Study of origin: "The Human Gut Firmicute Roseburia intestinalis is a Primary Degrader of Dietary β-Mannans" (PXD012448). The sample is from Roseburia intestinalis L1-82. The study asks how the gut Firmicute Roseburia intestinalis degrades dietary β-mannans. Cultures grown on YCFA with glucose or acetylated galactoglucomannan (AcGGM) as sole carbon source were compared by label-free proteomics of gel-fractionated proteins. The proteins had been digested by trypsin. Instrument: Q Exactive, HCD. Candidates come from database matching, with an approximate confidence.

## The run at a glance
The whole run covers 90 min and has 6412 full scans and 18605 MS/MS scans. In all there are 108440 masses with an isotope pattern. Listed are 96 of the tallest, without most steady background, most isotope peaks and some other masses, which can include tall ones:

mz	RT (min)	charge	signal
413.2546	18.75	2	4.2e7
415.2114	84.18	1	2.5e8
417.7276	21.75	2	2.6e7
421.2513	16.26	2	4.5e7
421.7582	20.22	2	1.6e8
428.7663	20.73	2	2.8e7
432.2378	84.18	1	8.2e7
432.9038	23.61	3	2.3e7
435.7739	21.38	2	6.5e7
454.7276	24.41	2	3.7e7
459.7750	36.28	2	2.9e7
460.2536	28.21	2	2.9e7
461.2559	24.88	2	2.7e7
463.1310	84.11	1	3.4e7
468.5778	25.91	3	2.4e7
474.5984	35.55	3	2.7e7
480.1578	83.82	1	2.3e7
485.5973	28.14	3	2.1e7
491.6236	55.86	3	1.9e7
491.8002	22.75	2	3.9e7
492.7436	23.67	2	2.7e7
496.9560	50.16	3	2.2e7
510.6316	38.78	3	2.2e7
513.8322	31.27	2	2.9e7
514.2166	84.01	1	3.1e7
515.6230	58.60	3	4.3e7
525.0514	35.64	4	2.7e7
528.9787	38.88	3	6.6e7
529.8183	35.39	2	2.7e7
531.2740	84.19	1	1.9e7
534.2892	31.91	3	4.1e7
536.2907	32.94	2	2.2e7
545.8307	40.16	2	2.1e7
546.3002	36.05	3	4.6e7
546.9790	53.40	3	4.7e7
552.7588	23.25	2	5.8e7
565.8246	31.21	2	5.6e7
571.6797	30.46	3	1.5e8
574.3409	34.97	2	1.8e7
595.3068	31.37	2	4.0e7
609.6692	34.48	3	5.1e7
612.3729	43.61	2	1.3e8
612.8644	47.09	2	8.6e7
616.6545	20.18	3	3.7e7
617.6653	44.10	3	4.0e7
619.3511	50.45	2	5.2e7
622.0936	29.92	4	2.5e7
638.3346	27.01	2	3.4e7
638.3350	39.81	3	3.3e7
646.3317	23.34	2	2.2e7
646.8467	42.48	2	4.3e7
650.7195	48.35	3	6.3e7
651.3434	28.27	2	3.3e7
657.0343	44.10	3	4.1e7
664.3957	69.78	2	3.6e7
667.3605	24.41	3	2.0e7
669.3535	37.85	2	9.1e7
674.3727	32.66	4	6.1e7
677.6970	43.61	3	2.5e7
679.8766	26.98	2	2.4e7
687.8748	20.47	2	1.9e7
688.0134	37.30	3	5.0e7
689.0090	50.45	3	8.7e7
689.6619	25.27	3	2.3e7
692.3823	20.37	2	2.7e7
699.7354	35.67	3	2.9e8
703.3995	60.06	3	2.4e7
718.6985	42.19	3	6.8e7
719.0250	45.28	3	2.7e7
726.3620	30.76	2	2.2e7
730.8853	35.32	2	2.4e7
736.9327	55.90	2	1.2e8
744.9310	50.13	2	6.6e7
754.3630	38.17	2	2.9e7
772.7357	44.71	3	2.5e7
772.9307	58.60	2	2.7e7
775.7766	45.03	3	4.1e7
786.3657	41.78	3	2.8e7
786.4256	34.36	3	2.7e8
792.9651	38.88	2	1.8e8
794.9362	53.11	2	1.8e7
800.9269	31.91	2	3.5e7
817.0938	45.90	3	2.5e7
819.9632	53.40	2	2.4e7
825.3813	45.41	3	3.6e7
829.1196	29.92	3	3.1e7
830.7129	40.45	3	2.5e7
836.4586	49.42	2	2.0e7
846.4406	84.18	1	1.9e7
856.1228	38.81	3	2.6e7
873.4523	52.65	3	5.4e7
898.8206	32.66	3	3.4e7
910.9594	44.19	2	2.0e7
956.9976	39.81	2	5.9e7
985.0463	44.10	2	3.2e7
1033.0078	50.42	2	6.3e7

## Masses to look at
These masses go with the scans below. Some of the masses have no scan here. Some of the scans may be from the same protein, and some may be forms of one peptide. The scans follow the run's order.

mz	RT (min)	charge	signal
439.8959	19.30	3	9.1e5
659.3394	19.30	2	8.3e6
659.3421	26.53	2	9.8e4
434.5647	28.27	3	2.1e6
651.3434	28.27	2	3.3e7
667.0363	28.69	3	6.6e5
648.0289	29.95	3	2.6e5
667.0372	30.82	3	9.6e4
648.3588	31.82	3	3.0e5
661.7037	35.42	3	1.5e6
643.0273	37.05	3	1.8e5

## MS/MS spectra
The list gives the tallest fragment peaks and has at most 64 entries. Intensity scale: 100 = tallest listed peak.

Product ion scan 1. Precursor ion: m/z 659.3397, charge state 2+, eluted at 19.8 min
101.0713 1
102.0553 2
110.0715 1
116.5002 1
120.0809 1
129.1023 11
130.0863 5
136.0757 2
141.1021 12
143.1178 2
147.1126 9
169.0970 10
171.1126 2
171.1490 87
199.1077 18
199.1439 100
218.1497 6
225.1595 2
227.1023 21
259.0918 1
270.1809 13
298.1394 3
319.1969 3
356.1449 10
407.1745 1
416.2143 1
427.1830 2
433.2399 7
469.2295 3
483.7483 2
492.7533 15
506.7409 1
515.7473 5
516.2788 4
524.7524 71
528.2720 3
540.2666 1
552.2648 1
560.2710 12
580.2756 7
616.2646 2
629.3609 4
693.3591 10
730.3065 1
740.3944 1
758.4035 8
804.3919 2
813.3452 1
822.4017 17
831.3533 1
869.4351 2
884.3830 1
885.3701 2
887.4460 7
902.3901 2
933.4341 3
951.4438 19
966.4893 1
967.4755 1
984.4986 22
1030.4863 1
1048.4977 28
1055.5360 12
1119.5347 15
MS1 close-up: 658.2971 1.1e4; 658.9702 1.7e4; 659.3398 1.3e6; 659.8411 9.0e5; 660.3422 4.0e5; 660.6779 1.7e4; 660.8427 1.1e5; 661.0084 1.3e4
Putative IDs: {"VVAPEELM(ox)NTAK": 0.99}
From: short-chain-enoyl-CoA hydratase (crt, C7G753)
Peak annotations: y1 = 147.1126 | y2 = 218.1497 | y3 = 319.1969 | y4 = 433.2399 | y5 = 580.2756 | y6 = 693.3591 | y7 = 822.4017 | y8 = 951.4438 | y9 = 1048.4977 | y9(2+) = 524.7524 | y10 = 1119.5347 | y10(2+) = 560.2710 | b2 = 199.1439 | b3 = 270.1809 | y1-H2O = 129.1023 | y1-NH3 = 130.0863 | y4-NH3 = 416.2143 | y5-CH4SO = 516.2788 | y6-CH4SO = 629.3609 | y7-CH4SO = 758.4035 | y7-H2O = 804.3919 | y8-CH4SO = 887.4460 | y8-H2O = 933.4341 | y9-CH4SO = 984.4986 | y9-H2O = 1030.4863 | y9-CH4SO(2+) = 492.7533 | y9-H2O(2+) = 515.7473 | y10-CH4SO = 1055.5360 | y10-CH4SO(2+) = 528.2720 | a2 = 171.1490 | int AP-CO = 141.1021 | int VA-CO = 143.1178 | int AP = 169.0970 | int VA = 171.1126 | int PE-CO = 199.1077 | int PE = 227.1023 | int EE = 259.0918 | int APE = 298.1394 | int PEE = 356.1449 | int APEE = 427.1830 | int PEEL = 469.2295 | int PEELM(ox) = 616.2646 | int PEELM(ox)N = 730.3065 | immonium E = 102.0553

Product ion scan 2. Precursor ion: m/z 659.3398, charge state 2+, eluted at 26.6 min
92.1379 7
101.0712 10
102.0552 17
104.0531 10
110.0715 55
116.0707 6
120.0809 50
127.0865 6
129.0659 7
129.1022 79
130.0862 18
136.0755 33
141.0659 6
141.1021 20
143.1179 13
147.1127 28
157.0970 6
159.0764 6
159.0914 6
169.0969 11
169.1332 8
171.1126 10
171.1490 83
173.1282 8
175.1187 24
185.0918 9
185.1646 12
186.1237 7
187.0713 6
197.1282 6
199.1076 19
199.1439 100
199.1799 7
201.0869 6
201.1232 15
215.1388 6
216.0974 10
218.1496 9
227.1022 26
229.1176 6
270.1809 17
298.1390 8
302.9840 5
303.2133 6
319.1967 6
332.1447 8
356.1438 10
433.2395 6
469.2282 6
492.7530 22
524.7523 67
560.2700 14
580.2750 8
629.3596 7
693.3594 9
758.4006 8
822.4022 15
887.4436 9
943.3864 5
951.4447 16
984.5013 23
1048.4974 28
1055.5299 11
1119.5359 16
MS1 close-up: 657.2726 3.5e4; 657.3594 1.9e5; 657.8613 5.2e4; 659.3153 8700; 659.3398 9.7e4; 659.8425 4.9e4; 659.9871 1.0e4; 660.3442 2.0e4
Same precursor as scan 1, but 7 min later. Shared peaks include that scan's y5, y6, y7, y8, y9, y9(2+), y10 and y10(2+).
Putative IDs: {"VVAPEELM(ox)NTAK": 0.99}
From: short-chain-enoyl-CoA hydratase (crt, C7G753)
Peak annotations: y1 = 147.1127 | y2 = 218.1496 | y3 = 319.1967 | y4 = 433.2395 | y5 = 580.2750 | y6 = 693.3594 | y7 = 822.4022 | y8 = 951.4447 | y9 = 1048.4974 | y9(2+) = 524.7523 | y10 = 1119.5359 | y10(2+) = 560.2700 | b2 = 199.1439 | b3 = 270.1809 | y1-H2O = 129.1022 | y1-NH3 = 130.0862 | y2-NH3 = 201.1232 | y6-CH4SO = 629.3596 | y7-CH4SO = 758.4006 | y8-CH4SO = 887.4436 | y9-CH4SO = 984.5013 | y9-CH4SO(2+) = 492.7530 | y10-CH4SO = 1055.5299 | a2 = 171.1490 | int AP-CO = 141.1021 | int VA-CO = 143.1179 | int AP = 169.0969 | int VA = 171.1126 | int PE-CO = 199.1076 | int NT = 216.0974 | int PE = 227.1022 | int APE = 298.1390 | int PEE = 356.1438 | int PEEL = 469.2282 | immonium E = 102.0552 | immonium M = 104.0531

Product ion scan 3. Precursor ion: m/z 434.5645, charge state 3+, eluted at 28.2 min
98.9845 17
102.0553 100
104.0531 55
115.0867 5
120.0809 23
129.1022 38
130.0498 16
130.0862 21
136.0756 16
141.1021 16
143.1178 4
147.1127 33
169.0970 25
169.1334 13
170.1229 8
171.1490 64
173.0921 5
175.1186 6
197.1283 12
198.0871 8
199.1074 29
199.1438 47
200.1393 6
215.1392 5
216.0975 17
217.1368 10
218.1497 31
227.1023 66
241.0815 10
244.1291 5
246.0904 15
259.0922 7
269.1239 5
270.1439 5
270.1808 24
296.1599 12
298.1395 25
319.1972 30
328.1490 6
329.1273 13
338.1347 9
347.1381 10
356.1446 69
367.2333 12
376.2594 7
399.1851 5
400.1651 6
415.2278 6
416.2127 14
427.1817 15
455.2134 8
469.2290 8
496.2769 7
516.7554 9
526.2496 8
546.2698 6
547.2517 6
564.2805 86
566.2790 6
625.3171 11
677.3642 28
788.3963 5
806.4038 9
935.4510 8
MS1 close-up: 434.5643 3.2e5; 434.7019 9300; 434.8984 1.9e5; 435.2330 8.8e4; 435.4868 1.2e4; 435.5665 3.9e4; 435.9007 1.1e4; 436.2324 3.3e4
Against scan 1, this peptide measures about 15.99 Da lighter. The peaks in common include scan 1's b2, b3, y1, y2 and y3. Shifted by that mass, divided by the ion's charge: that scan's y5 to 564.2805, y6 to 677.3642, y7 to 806.4038, y8 to 935.4510, y9(2+) to 516.7554.
Putative IDs: {"VVAPEELMNTAK": 0.99}
From: short-chain-enoyl-CoA hydratase (crt, C7G753)
Peak annotations: y1 = 147.1127 | y2 = 218.1497 | y3 = 319.1972 | y5 = 564.2805 | y6 = 677.3642 | y7 = 806.4038 | y8 = 935.4510 | y9(2+) = 516.7554 | b2 = 199.1438 | b3 = 270.1808 | b4 = 367.2333 | b5 = 496.2769 | b6 = 625.3171 | y1-H2O = 129.1022 | y1-NH3 = 130.0862 | y2-H2O = 200.1393 | y4-H2O = 415.2278 | y4-NH3 = 416.2127 | y5-H2O = 546.2698 | y5-NH3 = 547.2517 | y7-H2O = 788.3963 | a2 = 171.1490 | int AP-CO = 141.1021 | int AP = 169.0970 | int TA = 173.0921 | int NT-H2O = 198.0871 | int PE-CO = 199.1074 | int NT = 216.0975 | int PE = 227.1023 | int EE-H2O = 241.0815 | int MN = 246.0904 | int EE = 259.0922 | int APE = 298.1395 | int MNT-H2O = 329.1273 | int PEE-H2O = 338.1347 | int MNT = 347.1381 | int PEE = 356.1446 | int APEE = 427.1817 | int PEEL = 469.2290 | immonium E = 102.0553 | immonium M = 104.0531

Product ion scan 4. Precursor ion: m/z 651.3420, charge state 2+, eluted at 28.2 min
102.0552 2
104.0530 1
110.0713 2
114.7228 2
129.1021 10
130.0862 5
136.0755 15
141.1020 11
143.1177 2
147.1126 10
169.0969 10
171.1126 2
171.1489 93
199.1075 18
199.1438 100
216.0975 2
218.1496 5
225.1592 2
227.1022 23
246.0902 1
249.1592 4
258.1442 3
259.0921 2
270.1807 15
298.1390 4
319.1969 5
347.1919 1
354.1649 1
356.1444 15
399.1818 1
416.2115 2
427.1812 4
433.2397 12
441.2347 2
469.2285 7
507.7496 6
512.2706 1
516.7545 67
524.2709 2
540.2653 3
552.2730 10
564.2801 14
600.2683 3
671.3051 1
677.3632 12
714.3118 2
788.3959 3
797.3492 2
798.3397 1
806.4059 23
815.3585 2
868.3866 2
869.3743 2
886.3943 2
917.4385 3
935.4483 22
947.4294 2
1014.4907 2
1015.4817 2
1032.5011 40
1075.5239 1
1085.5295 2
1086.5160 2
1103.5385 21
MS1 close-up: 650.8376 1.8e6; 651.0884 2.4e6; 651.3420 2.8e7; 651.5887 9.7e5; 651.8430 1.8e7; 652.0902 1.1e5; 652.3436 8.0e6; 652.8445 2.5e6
The same neutral mass as scan 3, in a different charge state and at about the same time. The peaks in common include that scan's y1, y2, y3, y5, y6, y7, y8 and y9(2+).
Putative IDs: {"VVAPEELMNTAK": 0.99}
From: short-chain-enoyl-CoA hydratase (crt, C7G753)
Peak annotations: y1 = 147.1126 | y2 = 218.1496 | y3 = 319.1969 | y4 = 433.2397 | y5 = 564.2801 | y6 = 677.3632 | y7 = 806.4059 | y8 = 935.4483 | y9 = 1032.5011 | y9(2+) = 516.7545 | y10 = 1103.5385 | y10(2+) = 552.2730 | b2 = 199.1438 | b3 = 270.1807 | y1-H2O = 129.1021 | y1-NH3 = 130.0862 | y4-NH3 = 416.2115 | y7-H2O = 788.3959 | y8-H2O = 917.4385 | y9-H2O = 1014.4907 | y9-NH3 = 1015.4817 | y9-H2O(2+) = 507.7496 | y10-H2O = 1085.5295 | y10-NH3 = 1086.5160 | a2 = 171.1489 | int AP-CO = 141.1020 | int VA-CO = 143.1177 | int AP = 169.0969 | int VA = 171.1126 | int PE-CO = 199.1075 | int NT = 216.0975 | int PE = 227.1022 | int MN = 246.0902 | int EE = 259.0921 | int APE = 298.1390 | int PEE = 356.1444 | int APEE = 427.1812 | int PEEL = 469.2285 | int PEELM = 600.2683 | int PEELMN = 714.3118 | immonium E = 102.0552 | immonium M = 104.0530

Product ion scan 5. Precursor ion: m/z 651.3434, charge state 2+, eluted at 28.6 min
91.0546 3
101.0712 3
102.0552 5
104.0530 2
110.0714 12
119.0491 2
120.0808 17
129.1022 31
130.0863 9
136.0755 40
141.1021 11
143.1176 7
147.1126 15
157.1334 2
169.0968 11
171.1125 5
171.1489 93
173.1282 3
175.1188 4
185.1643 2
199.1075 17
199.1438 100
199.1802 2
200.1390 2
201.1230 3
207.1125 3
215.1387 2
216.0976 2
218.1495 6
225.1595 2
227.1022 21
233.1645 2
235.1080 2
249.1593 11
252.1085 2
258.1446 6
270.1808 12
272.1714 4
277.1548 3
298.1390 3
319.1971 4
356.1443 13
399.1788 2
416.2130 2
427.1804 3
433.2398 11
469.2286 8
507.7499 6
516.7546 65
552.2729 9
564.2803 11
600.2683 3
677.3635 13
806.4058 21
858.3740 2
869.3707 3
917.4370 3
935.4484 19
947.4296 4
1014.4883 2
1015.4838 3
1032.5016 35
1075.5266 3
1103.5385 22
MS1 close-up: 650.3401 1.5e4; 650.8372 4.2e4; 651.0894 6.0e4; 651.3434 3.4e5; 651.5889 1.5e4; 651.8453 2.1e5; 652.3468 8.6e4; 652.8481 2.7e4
The same neutral mass as scan 3, in a different charge state and at about the same time. The peaks in common include scan 3's y1, y2, y3, y5, y6, y7, y8 and y9(2+).
Putative IDs: {"VVAPEELMNTAK": 0.99}
From: short-chain-enoyl-CoA hydratase (crt, C7G753)
Peak annotations: y1 = 147.1126 | y2 = 218.1495 | y3 = 319.1971 | y4 = 433.2398 | y5 = 564.2803 | y6 = 677.3635 | y7 = 806.4058 | y8 = 935.4484 | y9 = 1032.5016 | y9(2+) = 516.7546 | y10 = 1103.5385 | y10(2+) = 552.2729 | b2 = 199.1438 | b3 = 270.1808 | y1-H2O = 129.1022 | y1-NH3 = 130.0863 | y2-H2O = 200.1390 | y2-NH3 = 201.1230 | y4-NH3 = 416.2130 | y8-H2O = 917.4370 | y9-H2O = 1014.4883 | y9-NH3 = 1015.4838 | y9-H2O(2+) = 507.7499 | a2 = 171.1489 | int AP-CO = 141.1021 | int VA-CO = 143.1176 | int AP = 169.0968 | int VA = 171.1125 | int PE-CO = 199.1075 | int NT = 216.0976 | int PE = 227.1022 | int APE = 298.1390 | int PEE = 356.1443 | int APEE = 427.1804 | int PEEL = 469.2286 | int PEELM = 600.2683 | immonium E = 102.0552 | immonium M = 104.0530

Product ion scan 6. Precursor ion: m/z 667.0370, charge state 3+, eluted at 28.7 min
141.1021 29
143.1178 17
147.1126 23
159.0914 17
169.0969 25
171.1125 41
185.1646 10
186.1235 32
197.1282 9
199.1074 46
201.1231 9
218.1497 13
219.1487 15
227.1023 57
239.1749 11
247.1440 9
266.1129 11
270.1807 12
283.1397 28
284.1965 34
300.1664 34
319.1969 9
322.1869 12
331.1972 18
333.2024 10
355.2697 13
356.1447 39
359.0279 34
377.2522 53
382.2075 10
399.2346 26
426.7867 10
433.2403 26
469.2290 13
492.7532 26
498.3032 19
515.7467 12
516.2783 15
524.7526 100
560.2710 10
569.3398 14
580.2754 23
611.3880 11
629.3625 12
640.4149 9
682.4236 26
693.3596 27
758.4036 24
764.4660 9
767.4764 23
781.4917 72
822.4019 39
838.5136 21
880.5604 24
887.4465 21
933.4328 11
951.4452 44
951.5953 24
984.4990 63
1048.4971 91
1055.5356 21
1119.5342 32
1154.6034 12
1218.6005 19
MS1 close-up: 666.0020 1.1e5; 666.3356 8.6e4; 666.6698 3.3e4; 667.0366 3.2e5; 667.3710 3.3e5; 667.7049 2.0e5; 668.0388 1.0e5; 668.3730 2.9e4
Relative to scan 2, this peptide measures about 681.42 Da heavier. Recurring here: scan 2's y5, y6, y7, y8, y9, y9(2+), y10 and y10(2+). Moved by the same mass: scan 2's b2 to 880.5604 (b8 here), b3 to 951.5953 (b9 here).
Putative IDs: {"IGLVNK(cam)VVAPEELM(ox)NTAK": 0.70}
From: short-chain-enoyl-CoA hydratase (crt, C7G753), if the peptide is right
Peak annotations: y1 = 147.1126 | y2 = 218.1497 | y3 = 319.1969 | y4 = 433.2403 | y5 = 580.2754 | y6 = 693.3596 | y7 = 822.4019 | y8 = 951.4452 | y9 = 1048.4971 | y9(2+) = 524.7526 | y10 = 1119.5342 | y10(2+) = 560.2710 | y11 = 1218.6005 | b2 = 171.1125 | b3 = 284.1965 | b6 = 682.4236 | b7 = 781.4917 | b8 = 880.5604 | b9 = 951.5953 | y2-NH3 = 201.1231 | y5-CH4SO = 516.2783 | y6-CH4SO = 629.3625 | y7-CH4SO = 758.4036 | y8-CH4SO = 887.4465 | y8-H2O = 933.4328 | y9-CH4SO = 984.4990 | y9-CH4SO(2+) = 492.7532 | y9-H2O(2+) = 515.7467 | y10-CH4SO = 1055.5356 | y11-CH4SO = 1154.6034 | b6-NH3(2+) = 333.2024 | b7-NH3 = 764.4660 | a2 = 143.1178 | int AP-CO = 141.1021 | int AP = 169.0969 | int PE-CO = 199.1074 | int PE = 227.1023 | int GLV = 270.1807 | int NK(cam) = 300.1664 | int PEE = 356.1447 | int VNK(cam) = 399.2346 | int PEEL = 469.2290 | int VNK(cam)V = 498.3032

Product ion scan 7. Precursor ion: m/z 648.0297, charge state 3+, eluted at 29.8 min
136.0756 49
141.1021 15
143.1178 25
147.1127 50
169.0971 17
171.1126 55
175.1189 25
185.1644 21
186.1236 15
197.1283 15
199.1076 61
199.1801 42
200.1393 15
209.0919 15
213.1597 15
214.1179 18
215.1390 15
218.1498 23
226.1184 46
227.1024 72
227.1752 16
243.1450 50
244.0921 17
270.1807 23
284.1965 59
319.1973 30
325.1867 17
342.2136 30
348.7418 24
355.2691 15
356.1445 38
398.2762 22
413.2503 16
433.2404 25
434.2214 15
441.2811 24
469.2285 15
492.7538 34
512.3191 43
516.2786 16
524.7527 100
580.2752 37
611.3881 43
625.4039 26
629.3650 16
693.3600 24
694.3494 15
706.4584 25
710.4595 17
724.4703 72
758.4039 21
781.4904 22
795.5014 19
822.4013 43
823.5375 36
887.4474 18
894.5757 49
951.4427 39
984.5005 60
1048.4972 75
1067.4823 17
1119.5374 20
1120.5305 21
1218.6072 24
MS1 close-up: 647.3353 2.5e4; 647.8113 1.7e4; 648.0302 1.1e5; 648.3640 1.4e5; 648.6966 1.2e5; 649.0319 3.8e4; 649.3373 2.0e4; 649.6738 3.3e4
Against scan 2, this peptide measures about 624.40 Da heavier. Recurring here: scan 2's y4, y5, y6, y7, y8, y9, y9(2+) and y10. Moved by the same mass: that scan's b2 to 823.5375 (b8 here), b3 to 894.5757 (b9 here).
Putative IDs: {"IGLVNKVVAPEELM(ox)NTAK": 0.99}
From: short-chain-enoyl-CoA hydratase (crt, C7G753)
Peak annotations: y1 = 147.1127 | y2 = 218.1498 | y3 = 319.1973 | y4 = 433.2404 | y5 = 580.2752 | y6 = 693.3600 | y7 = 822.4013 | y8 = 951.4427 | y9 = 1048.4972 | y9(2+) = 524.7527 | y10 = 1119.5374 | y11 = 1218.6072 | b2 = 171.1126 | b3 = 284.1965 | b6 = 625.4039 | b7 = 724.4703 | b8 = 823.5375 | b9 = 894.5757 | y2-H2O = 200.1393 | y5-CH4SO = 516.2786 | y6-CH4SO = 629.3650 | y7-CH4SO = 758.4039 | y8-CH4SO = 887.4474 | y9-CH4SO = 984.5005 | y9-CH4SO(2+) = 492.7538 | b7-H2O = 706.4584 | a2 = 143.1178 | int AP-CO = 141.1021 | int AP = 169.0971 | int LV-CO = 185.1644 | int VN-CO = 186.1236 | int PE-CO = 199.1076 | int PE-H2O = 209.0919 | int LV = 213.1597 | int VN = 214.1179 | int PE = 227.1024 | int NK = 243.1450 | int GLV = 270.1807 | int VNK = 342.2136 | int PEE = 356.1445 | int KVVA = 398.2762 | int VNKV = 441.2811 | int PEEL = 469.2285

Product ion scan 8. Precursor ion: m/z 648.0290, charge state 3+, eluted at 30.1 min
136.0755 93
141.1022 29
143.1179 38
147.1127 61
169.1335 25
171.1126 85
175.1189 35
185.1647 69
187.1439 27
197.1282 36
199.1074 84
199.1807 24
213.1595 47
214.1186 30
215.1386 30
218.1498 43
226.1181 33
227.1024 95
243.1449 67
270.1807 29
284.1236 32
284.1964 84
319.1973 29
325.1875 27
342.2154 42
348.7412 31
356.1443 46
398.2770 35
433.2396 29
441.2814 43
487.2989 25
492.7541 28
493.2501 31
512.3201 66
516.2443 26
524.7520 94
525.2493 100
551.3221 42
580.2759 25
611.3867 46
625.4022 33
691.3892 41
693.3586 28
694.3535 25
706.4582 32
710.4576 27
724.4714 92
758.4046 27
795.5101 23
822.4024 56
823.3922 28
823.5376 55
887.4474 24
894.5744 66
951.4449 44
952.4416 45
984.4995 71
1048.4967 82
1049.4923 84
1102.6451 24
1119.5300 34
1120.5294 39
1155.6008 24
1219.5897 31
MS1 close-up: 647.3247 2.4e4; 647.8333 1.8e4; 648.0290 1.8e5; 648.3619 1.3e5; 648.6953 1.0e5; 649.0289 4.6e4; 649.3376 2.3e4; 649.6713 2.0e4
The same precursor as scan 7 and at about the same time. Recurring here: scan 7's y4, y5, y6, y7, y8, y9, y9(2+) and y10.
Putative IDs: {"IGLVNKVVAPEELM(ox)NTAK": 0.99}
From: short-chain-enoyl-CoA hydratase (crt, C7G753)
Peak annotations: y1 = 147.1127 | y2 = 218.1498 | y3 = 319.1973 | y4 = 433.2396 | y5 = 580.2759 | y6 = 693.3586 | y7 = 822.4024 | y8 = 951.4449 | y9 = 1048.4967 | y9(2+) = 524.7520 | y10 = 1119.5300 | b2 = 171.1126 | b3 = 284.1964 | b6 = 625.4022 | b7 = 724.4714 | b8 = 823.5376 | b9 = 894.5744 | y7-CH4SO = 758.4046 | y8-CH4SO = 887.4474 | y9-CH4SO = 984.4995 | y9-CH4SO(2+) = 492.7541 | y9-NH3(2+) = 516.2443 | b7-H2O = 706.4582 | a2 = 143.1179 | int GLV = 270.1807 | int VNK = 342.2154 | int PEE = 356.1443 | int KVVA = 398.2770 | int VNKV = 441.2814 | y9(2+)+i = 525.2493 | y8+i = 952.4416 | y9+i = 1049.4923 | y10+i = 1120.5294

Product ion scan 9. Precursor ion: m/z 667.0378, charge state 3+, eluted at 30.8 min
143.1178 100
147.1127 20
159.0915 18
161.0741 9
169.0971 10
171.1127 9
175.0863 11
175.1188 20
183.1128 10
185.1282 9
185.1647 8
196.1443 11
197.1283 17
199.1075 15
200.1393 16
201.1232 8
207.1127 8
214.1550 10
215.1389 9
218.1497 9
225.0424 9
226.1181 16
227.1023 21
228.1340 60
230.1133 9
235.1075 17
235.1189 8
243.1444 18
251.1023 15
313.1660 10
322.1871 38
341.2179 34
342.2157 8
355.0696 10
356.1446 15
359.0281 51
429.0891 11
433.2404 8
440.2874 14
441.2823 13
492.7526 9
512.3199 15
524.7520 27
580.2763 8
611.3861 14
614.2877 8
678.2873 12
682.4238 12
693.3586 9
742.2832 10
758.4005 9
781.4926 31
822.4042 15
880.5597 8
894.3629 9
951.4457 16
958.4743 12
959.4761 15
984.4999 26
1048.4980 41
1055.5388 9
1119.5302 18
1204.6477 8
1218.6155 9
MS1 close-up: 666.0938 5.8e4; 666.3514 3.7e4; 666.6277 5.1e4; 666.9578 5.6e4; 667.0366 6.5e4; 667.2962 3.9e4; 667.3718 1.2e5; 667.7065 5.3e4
Against scan 7, this peptide measures about 57.02 Da heavier. Shared peaks include that scan's y4, y5, y6, y7, y8, y9, y9(2+) and y10. Shifted by that mass: scan 7's b2 to 228.1340, b3 to 341.2179, b6 to 682.4238, b7 to 781.4926, b8 to 880.5597.
Putative IDs: {"(cam)-IGLVNKVVAPEELM(ox)NTAK": 0.90}
From: short-chain-enoyl-CoA hydratase (crt, C7G753)
Peak annotations: y1 = 147.1127 | y2 = 218.1497 | y4 = 433.2404 | y5 = 580.2763 | y6 = 693.3586 | y7 = 822.4042 | y8 = 951.4457 | y9 = 1048.4980 | y9(2+) = 524.7520 | y10 = 1119.5302 | b1 = 171.1127 | b2 = 228.1340 | b3 = 341.2179 | b4 = 440.2874 | b6 = 682.4238 | b7 = 781.4926 | b8 = 880.5597 | y2-NH3 = 201.1232 | y7-CH4SO = 758.4005 | y9-CH4SO = 984.4999 | y9-CH4SO(2+) = 492.7526 | y10-CH4SO = 1055.5388 | a1 = 143.1178 | a2 = 200.1393 | int AP = 169.0971 | int PE-CO = 199.1075 | int PE = 227.1023 | int NK = 243.1444 | int VNK = 342.2157 | int PEE = 356.1446 | int VNKV = 441.2823

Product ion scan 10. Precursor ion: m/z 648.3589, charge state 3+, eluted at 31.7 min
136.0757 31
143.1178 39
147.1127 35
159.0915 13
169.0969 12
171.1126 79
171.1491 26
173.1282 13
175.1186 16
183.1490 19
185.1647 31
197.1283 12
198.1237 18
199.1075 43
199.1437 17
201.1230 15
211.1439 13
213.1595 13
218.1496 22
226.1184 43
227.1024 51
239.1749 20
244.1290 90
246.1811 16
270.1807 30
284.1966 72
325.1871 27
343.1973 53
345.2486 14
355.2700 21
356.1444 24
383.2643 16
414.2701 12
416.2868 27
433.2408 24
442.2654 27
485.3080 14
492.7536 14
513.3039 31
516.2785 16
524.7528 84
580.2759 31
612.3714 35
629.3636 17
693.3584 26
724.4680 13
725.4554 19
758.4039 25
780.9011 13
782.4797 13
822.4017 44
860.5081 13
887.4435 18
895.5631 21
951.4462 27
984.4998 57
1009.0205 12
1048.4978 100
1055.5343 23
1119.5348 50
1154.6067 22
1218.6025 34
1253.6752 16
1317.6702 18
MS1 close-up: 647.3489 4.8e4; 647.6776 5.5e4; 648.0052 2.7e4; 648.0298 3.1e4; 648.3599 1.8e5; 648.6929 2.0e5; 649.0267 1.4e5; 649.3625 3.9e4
Against scan 7, this peptide measures about 0.99 Da heavier. The peaks in common include that scan's y5, y6, y7, y8, y9, y9(2+), y10 and y11. Shifted by that mass: scan 7's b7 to 725.4554, b9 to 895.5631.
Putative IDs: {"IGLVN(deam)KVVAPEELM(ox)NTAK": 0.85}
From: short-chain-enoyl-CoA hydratase (crt, C7G753)
Peak annotations: y1 = 147.1127 | y2 = 218.1496 | y4 = 433.2408 | y5 = 580.2759 | y6 = 693.3584 | y7 = 822.4017 | y8 = 951.4462 | y9 = 1048.4978 | y9(2+) = 524.7528 | y10 = 1119.5348 | y11 = 1218.6025 | y12 = 1317.6702 | y14(2+) = 780.9011 | b2 = 171.1126 | b3 = 284.1966 | b4 = 383.2643 | b7 = 725.4554 | b9 = 895.5631 | y2-NH3 = 201.1230 | y5-CH4SO = 516.2785 | y6-CH4SO = 629.3636 | y7-CH4SO = 758.4039 | y8-CH4SO = 887.4435 | y9-CH4SO = 984.4998 | y9-CH4SO(2+) = 492.7536 | y10-CH4SO = 1055.5343 | y11-CH4SO = 1154.6067 | y12-CH4SO = 1253.6752 | a2 = 143.1178 | a4 = 355.2700 | int AP = 169.0969 | int VV-CO = 171.1491 | int LV-CO = 185.1647 | int PE-CO = 199.1075 | int VV = 199.1437 | int LV = 213.1595 | int PE = 227.1024 | int N(deam)K = 244.1290 | int GLV = 270.1807 | int VN(deam)K = 343.1973 | int PEE = 356.1444 | int VN(deam)KV = 442.2654

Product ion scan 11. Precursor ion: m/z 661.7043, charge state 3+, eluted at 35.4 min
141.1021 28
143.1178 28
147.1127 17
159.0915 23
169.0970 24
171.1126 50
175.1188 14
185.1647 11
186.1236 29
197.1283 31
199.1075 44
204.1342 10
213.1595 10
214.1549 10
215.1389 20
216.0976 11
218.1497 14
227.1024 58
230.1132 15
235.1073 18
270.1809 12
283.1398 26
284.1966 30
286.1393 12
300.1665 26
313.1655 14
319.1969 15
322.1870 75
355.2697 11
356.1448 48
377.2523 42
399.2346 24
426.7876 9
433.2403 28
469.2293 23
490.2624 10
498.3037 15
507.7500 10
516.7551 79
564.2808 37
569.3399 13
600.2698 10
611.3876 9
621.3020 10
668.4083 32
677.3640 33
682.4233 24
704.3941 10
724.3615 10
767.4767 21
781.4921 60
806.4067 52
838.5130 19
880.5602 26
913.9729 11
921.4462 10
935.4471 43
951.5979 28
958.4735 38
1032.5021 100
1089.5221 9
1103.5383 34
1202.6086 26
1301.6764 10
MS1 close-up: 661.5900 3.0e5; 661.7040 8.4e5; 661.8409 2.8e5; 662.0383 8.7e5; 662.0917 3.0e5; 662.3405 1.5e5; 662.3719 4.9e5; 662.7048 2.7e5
Against scan 9, the neutral mass is about 16.00 Da lighter. Shared peaks include scan 9's b6, b7, b8, y1, y2 and y4. Moved by the same mass: scan 9's y5 to 564.2808, y6 to 677.3640, y7 to 806.4067, y8 to 935.4471, y9 to 1032.5021.
Putative IDs: {"IGLVNK(cam)VVAPEELMNTAK": 0.70}
From: short-chain-enoyl-CoA hydratase (crt, C7G753), if the peptide is right
Peak annotations: y1 = 147.1127 | y2 = 218.1497 | y3 = 319.1969 | y4 = 433.2403 | y5 = 564.2808 | y6 = 677.3640 | y7 = 806.4067 | y8 = 935.4471 | y9 = 1032.5021 | y9(2+) = 516.7551 | y10 = 1103.5383 | y11 = 1202.6086 | y12 = 1301.6764 | b2 = 171.1126 | b3 = 284.1966 | b6 = 682.4233 | b7 = 781.4921 | b8 = 880.5602 | b9 = 951.5979 | y9-H2O(2+) = 507.7500 | a2 = 143.1178 | int AP-CO = 141.1021 | int AP = 169.0970 | int LV-CO = 185.1647 | int PE-CO = 199.1075 | int LV = 213.1595 | int NT = 216.0976 | int PE = 227.1024 | int GLV = 270.1809 | int NK(cam) = 300.1665 | int PEE = 356.1448 | int VNK(cam) = 399.2346 | int PEEL = 469.2293 | int VNK(cam)V = 498.3037 | int PEELM = 600.2698

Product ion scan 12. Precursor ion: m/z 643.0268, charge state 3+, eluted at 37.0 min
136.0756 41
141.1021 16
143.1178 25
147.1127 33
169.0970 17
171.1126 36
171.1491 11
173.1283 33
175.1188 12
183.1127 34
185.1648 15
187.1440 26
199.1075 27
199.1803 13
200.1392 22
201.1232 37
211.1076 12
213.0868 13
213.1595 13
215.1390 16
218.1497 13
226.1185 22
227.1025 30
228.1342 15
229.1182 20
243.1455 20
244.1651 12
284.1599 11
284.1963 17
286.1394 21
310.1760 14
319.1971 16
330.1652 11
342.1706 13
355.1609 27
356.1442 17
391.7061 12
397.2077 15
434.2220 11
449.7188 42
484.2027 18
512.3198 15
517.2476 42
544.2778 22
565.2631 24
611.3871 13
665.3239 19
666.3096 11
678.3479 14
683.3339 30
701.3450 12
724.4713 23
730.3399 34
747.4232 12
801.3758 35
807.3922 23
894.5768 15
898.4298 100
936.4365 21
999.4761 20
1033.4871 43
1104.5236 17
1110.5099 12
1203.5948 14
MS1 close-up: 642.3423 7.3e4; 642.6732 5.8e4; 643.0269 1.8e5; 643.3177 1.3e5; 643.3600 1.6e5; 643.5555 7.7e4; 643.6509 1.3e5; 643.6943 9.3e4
Relative to scan 10, this peptide measures about 16.00 Da lighter. Recurring here: that scan's b2, b3, y1 and y2.
Putative IDs: {"IGLVNKVVAPEELMN(deam)TAK": 0.99}
From: short-chain-enoyl-CoA hydratase (crt, C7G753)
Peak annotations: y1 = 147.1127 | y2 = 218.1497 | y3 = 319.1971 | y4 = 434.2220 | y5 = 565.2631 | y6 = 678.3479 | y7 = 807.3922 | y8 = 936.4365 | y9 = 1033.4871 | y9(2+) = 517.2476 | y10 = 1104.5236 | y11 = 1203.5948 | b2 = 171.1126 | b3 = 284.1963 | b7 = 724.4713 | b9 = 894.5768 | b14(2+) = 747.4232 | y2-H2O = 200.1392 | y2-NH3 = 201.1232 | a2 = 143.1178 | int PEE = 356.1442 | int VAPE = 397.2077

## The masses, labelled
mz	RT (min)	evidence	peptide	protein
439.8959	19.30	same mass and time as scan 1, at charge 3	VVAPEELM(ox)NTAK	crt
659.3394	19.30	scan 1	VVAPEELM(ox)NTAK	crt
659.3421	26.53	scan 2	VVAPEELM(ox)NTAK	crt
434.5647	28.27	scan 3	VVAPEELMNTAK	crt
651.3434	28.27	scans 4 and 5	VVAPEELMNTAK	crt
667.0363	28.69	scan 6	IGLVNK(cam)VVAPEELM(ox)NTAK (uncertain)	crt, if the peptide is right
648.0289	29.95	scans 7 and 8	IGLVNKVVAPEELM(ox)NTAK	crt
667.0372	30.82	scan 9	(cam)-IGLVNKVVAPEELM(ox)NTAK	crt
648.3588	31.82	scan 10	IGLVN(deam)KVVAPEELM(ox)NTAK	crt
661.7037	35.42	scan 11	IGLVNK(cam)VVAPEELMNTAK (uncertain)	crt, if the peptide is right
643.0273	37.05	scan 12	IGLVNKVVAPEELMN(deam)TAK	crt

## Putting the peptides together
- Scans 1, 2, 3, 4, 5, 7, 8, 9, 10 and 12: 2 peptides of short-chain-enoyl-CoA hydratase (crt, C7G753). These scans cover residues 183-200 of its 267 residues. Scans 6 and 11 may belong here too.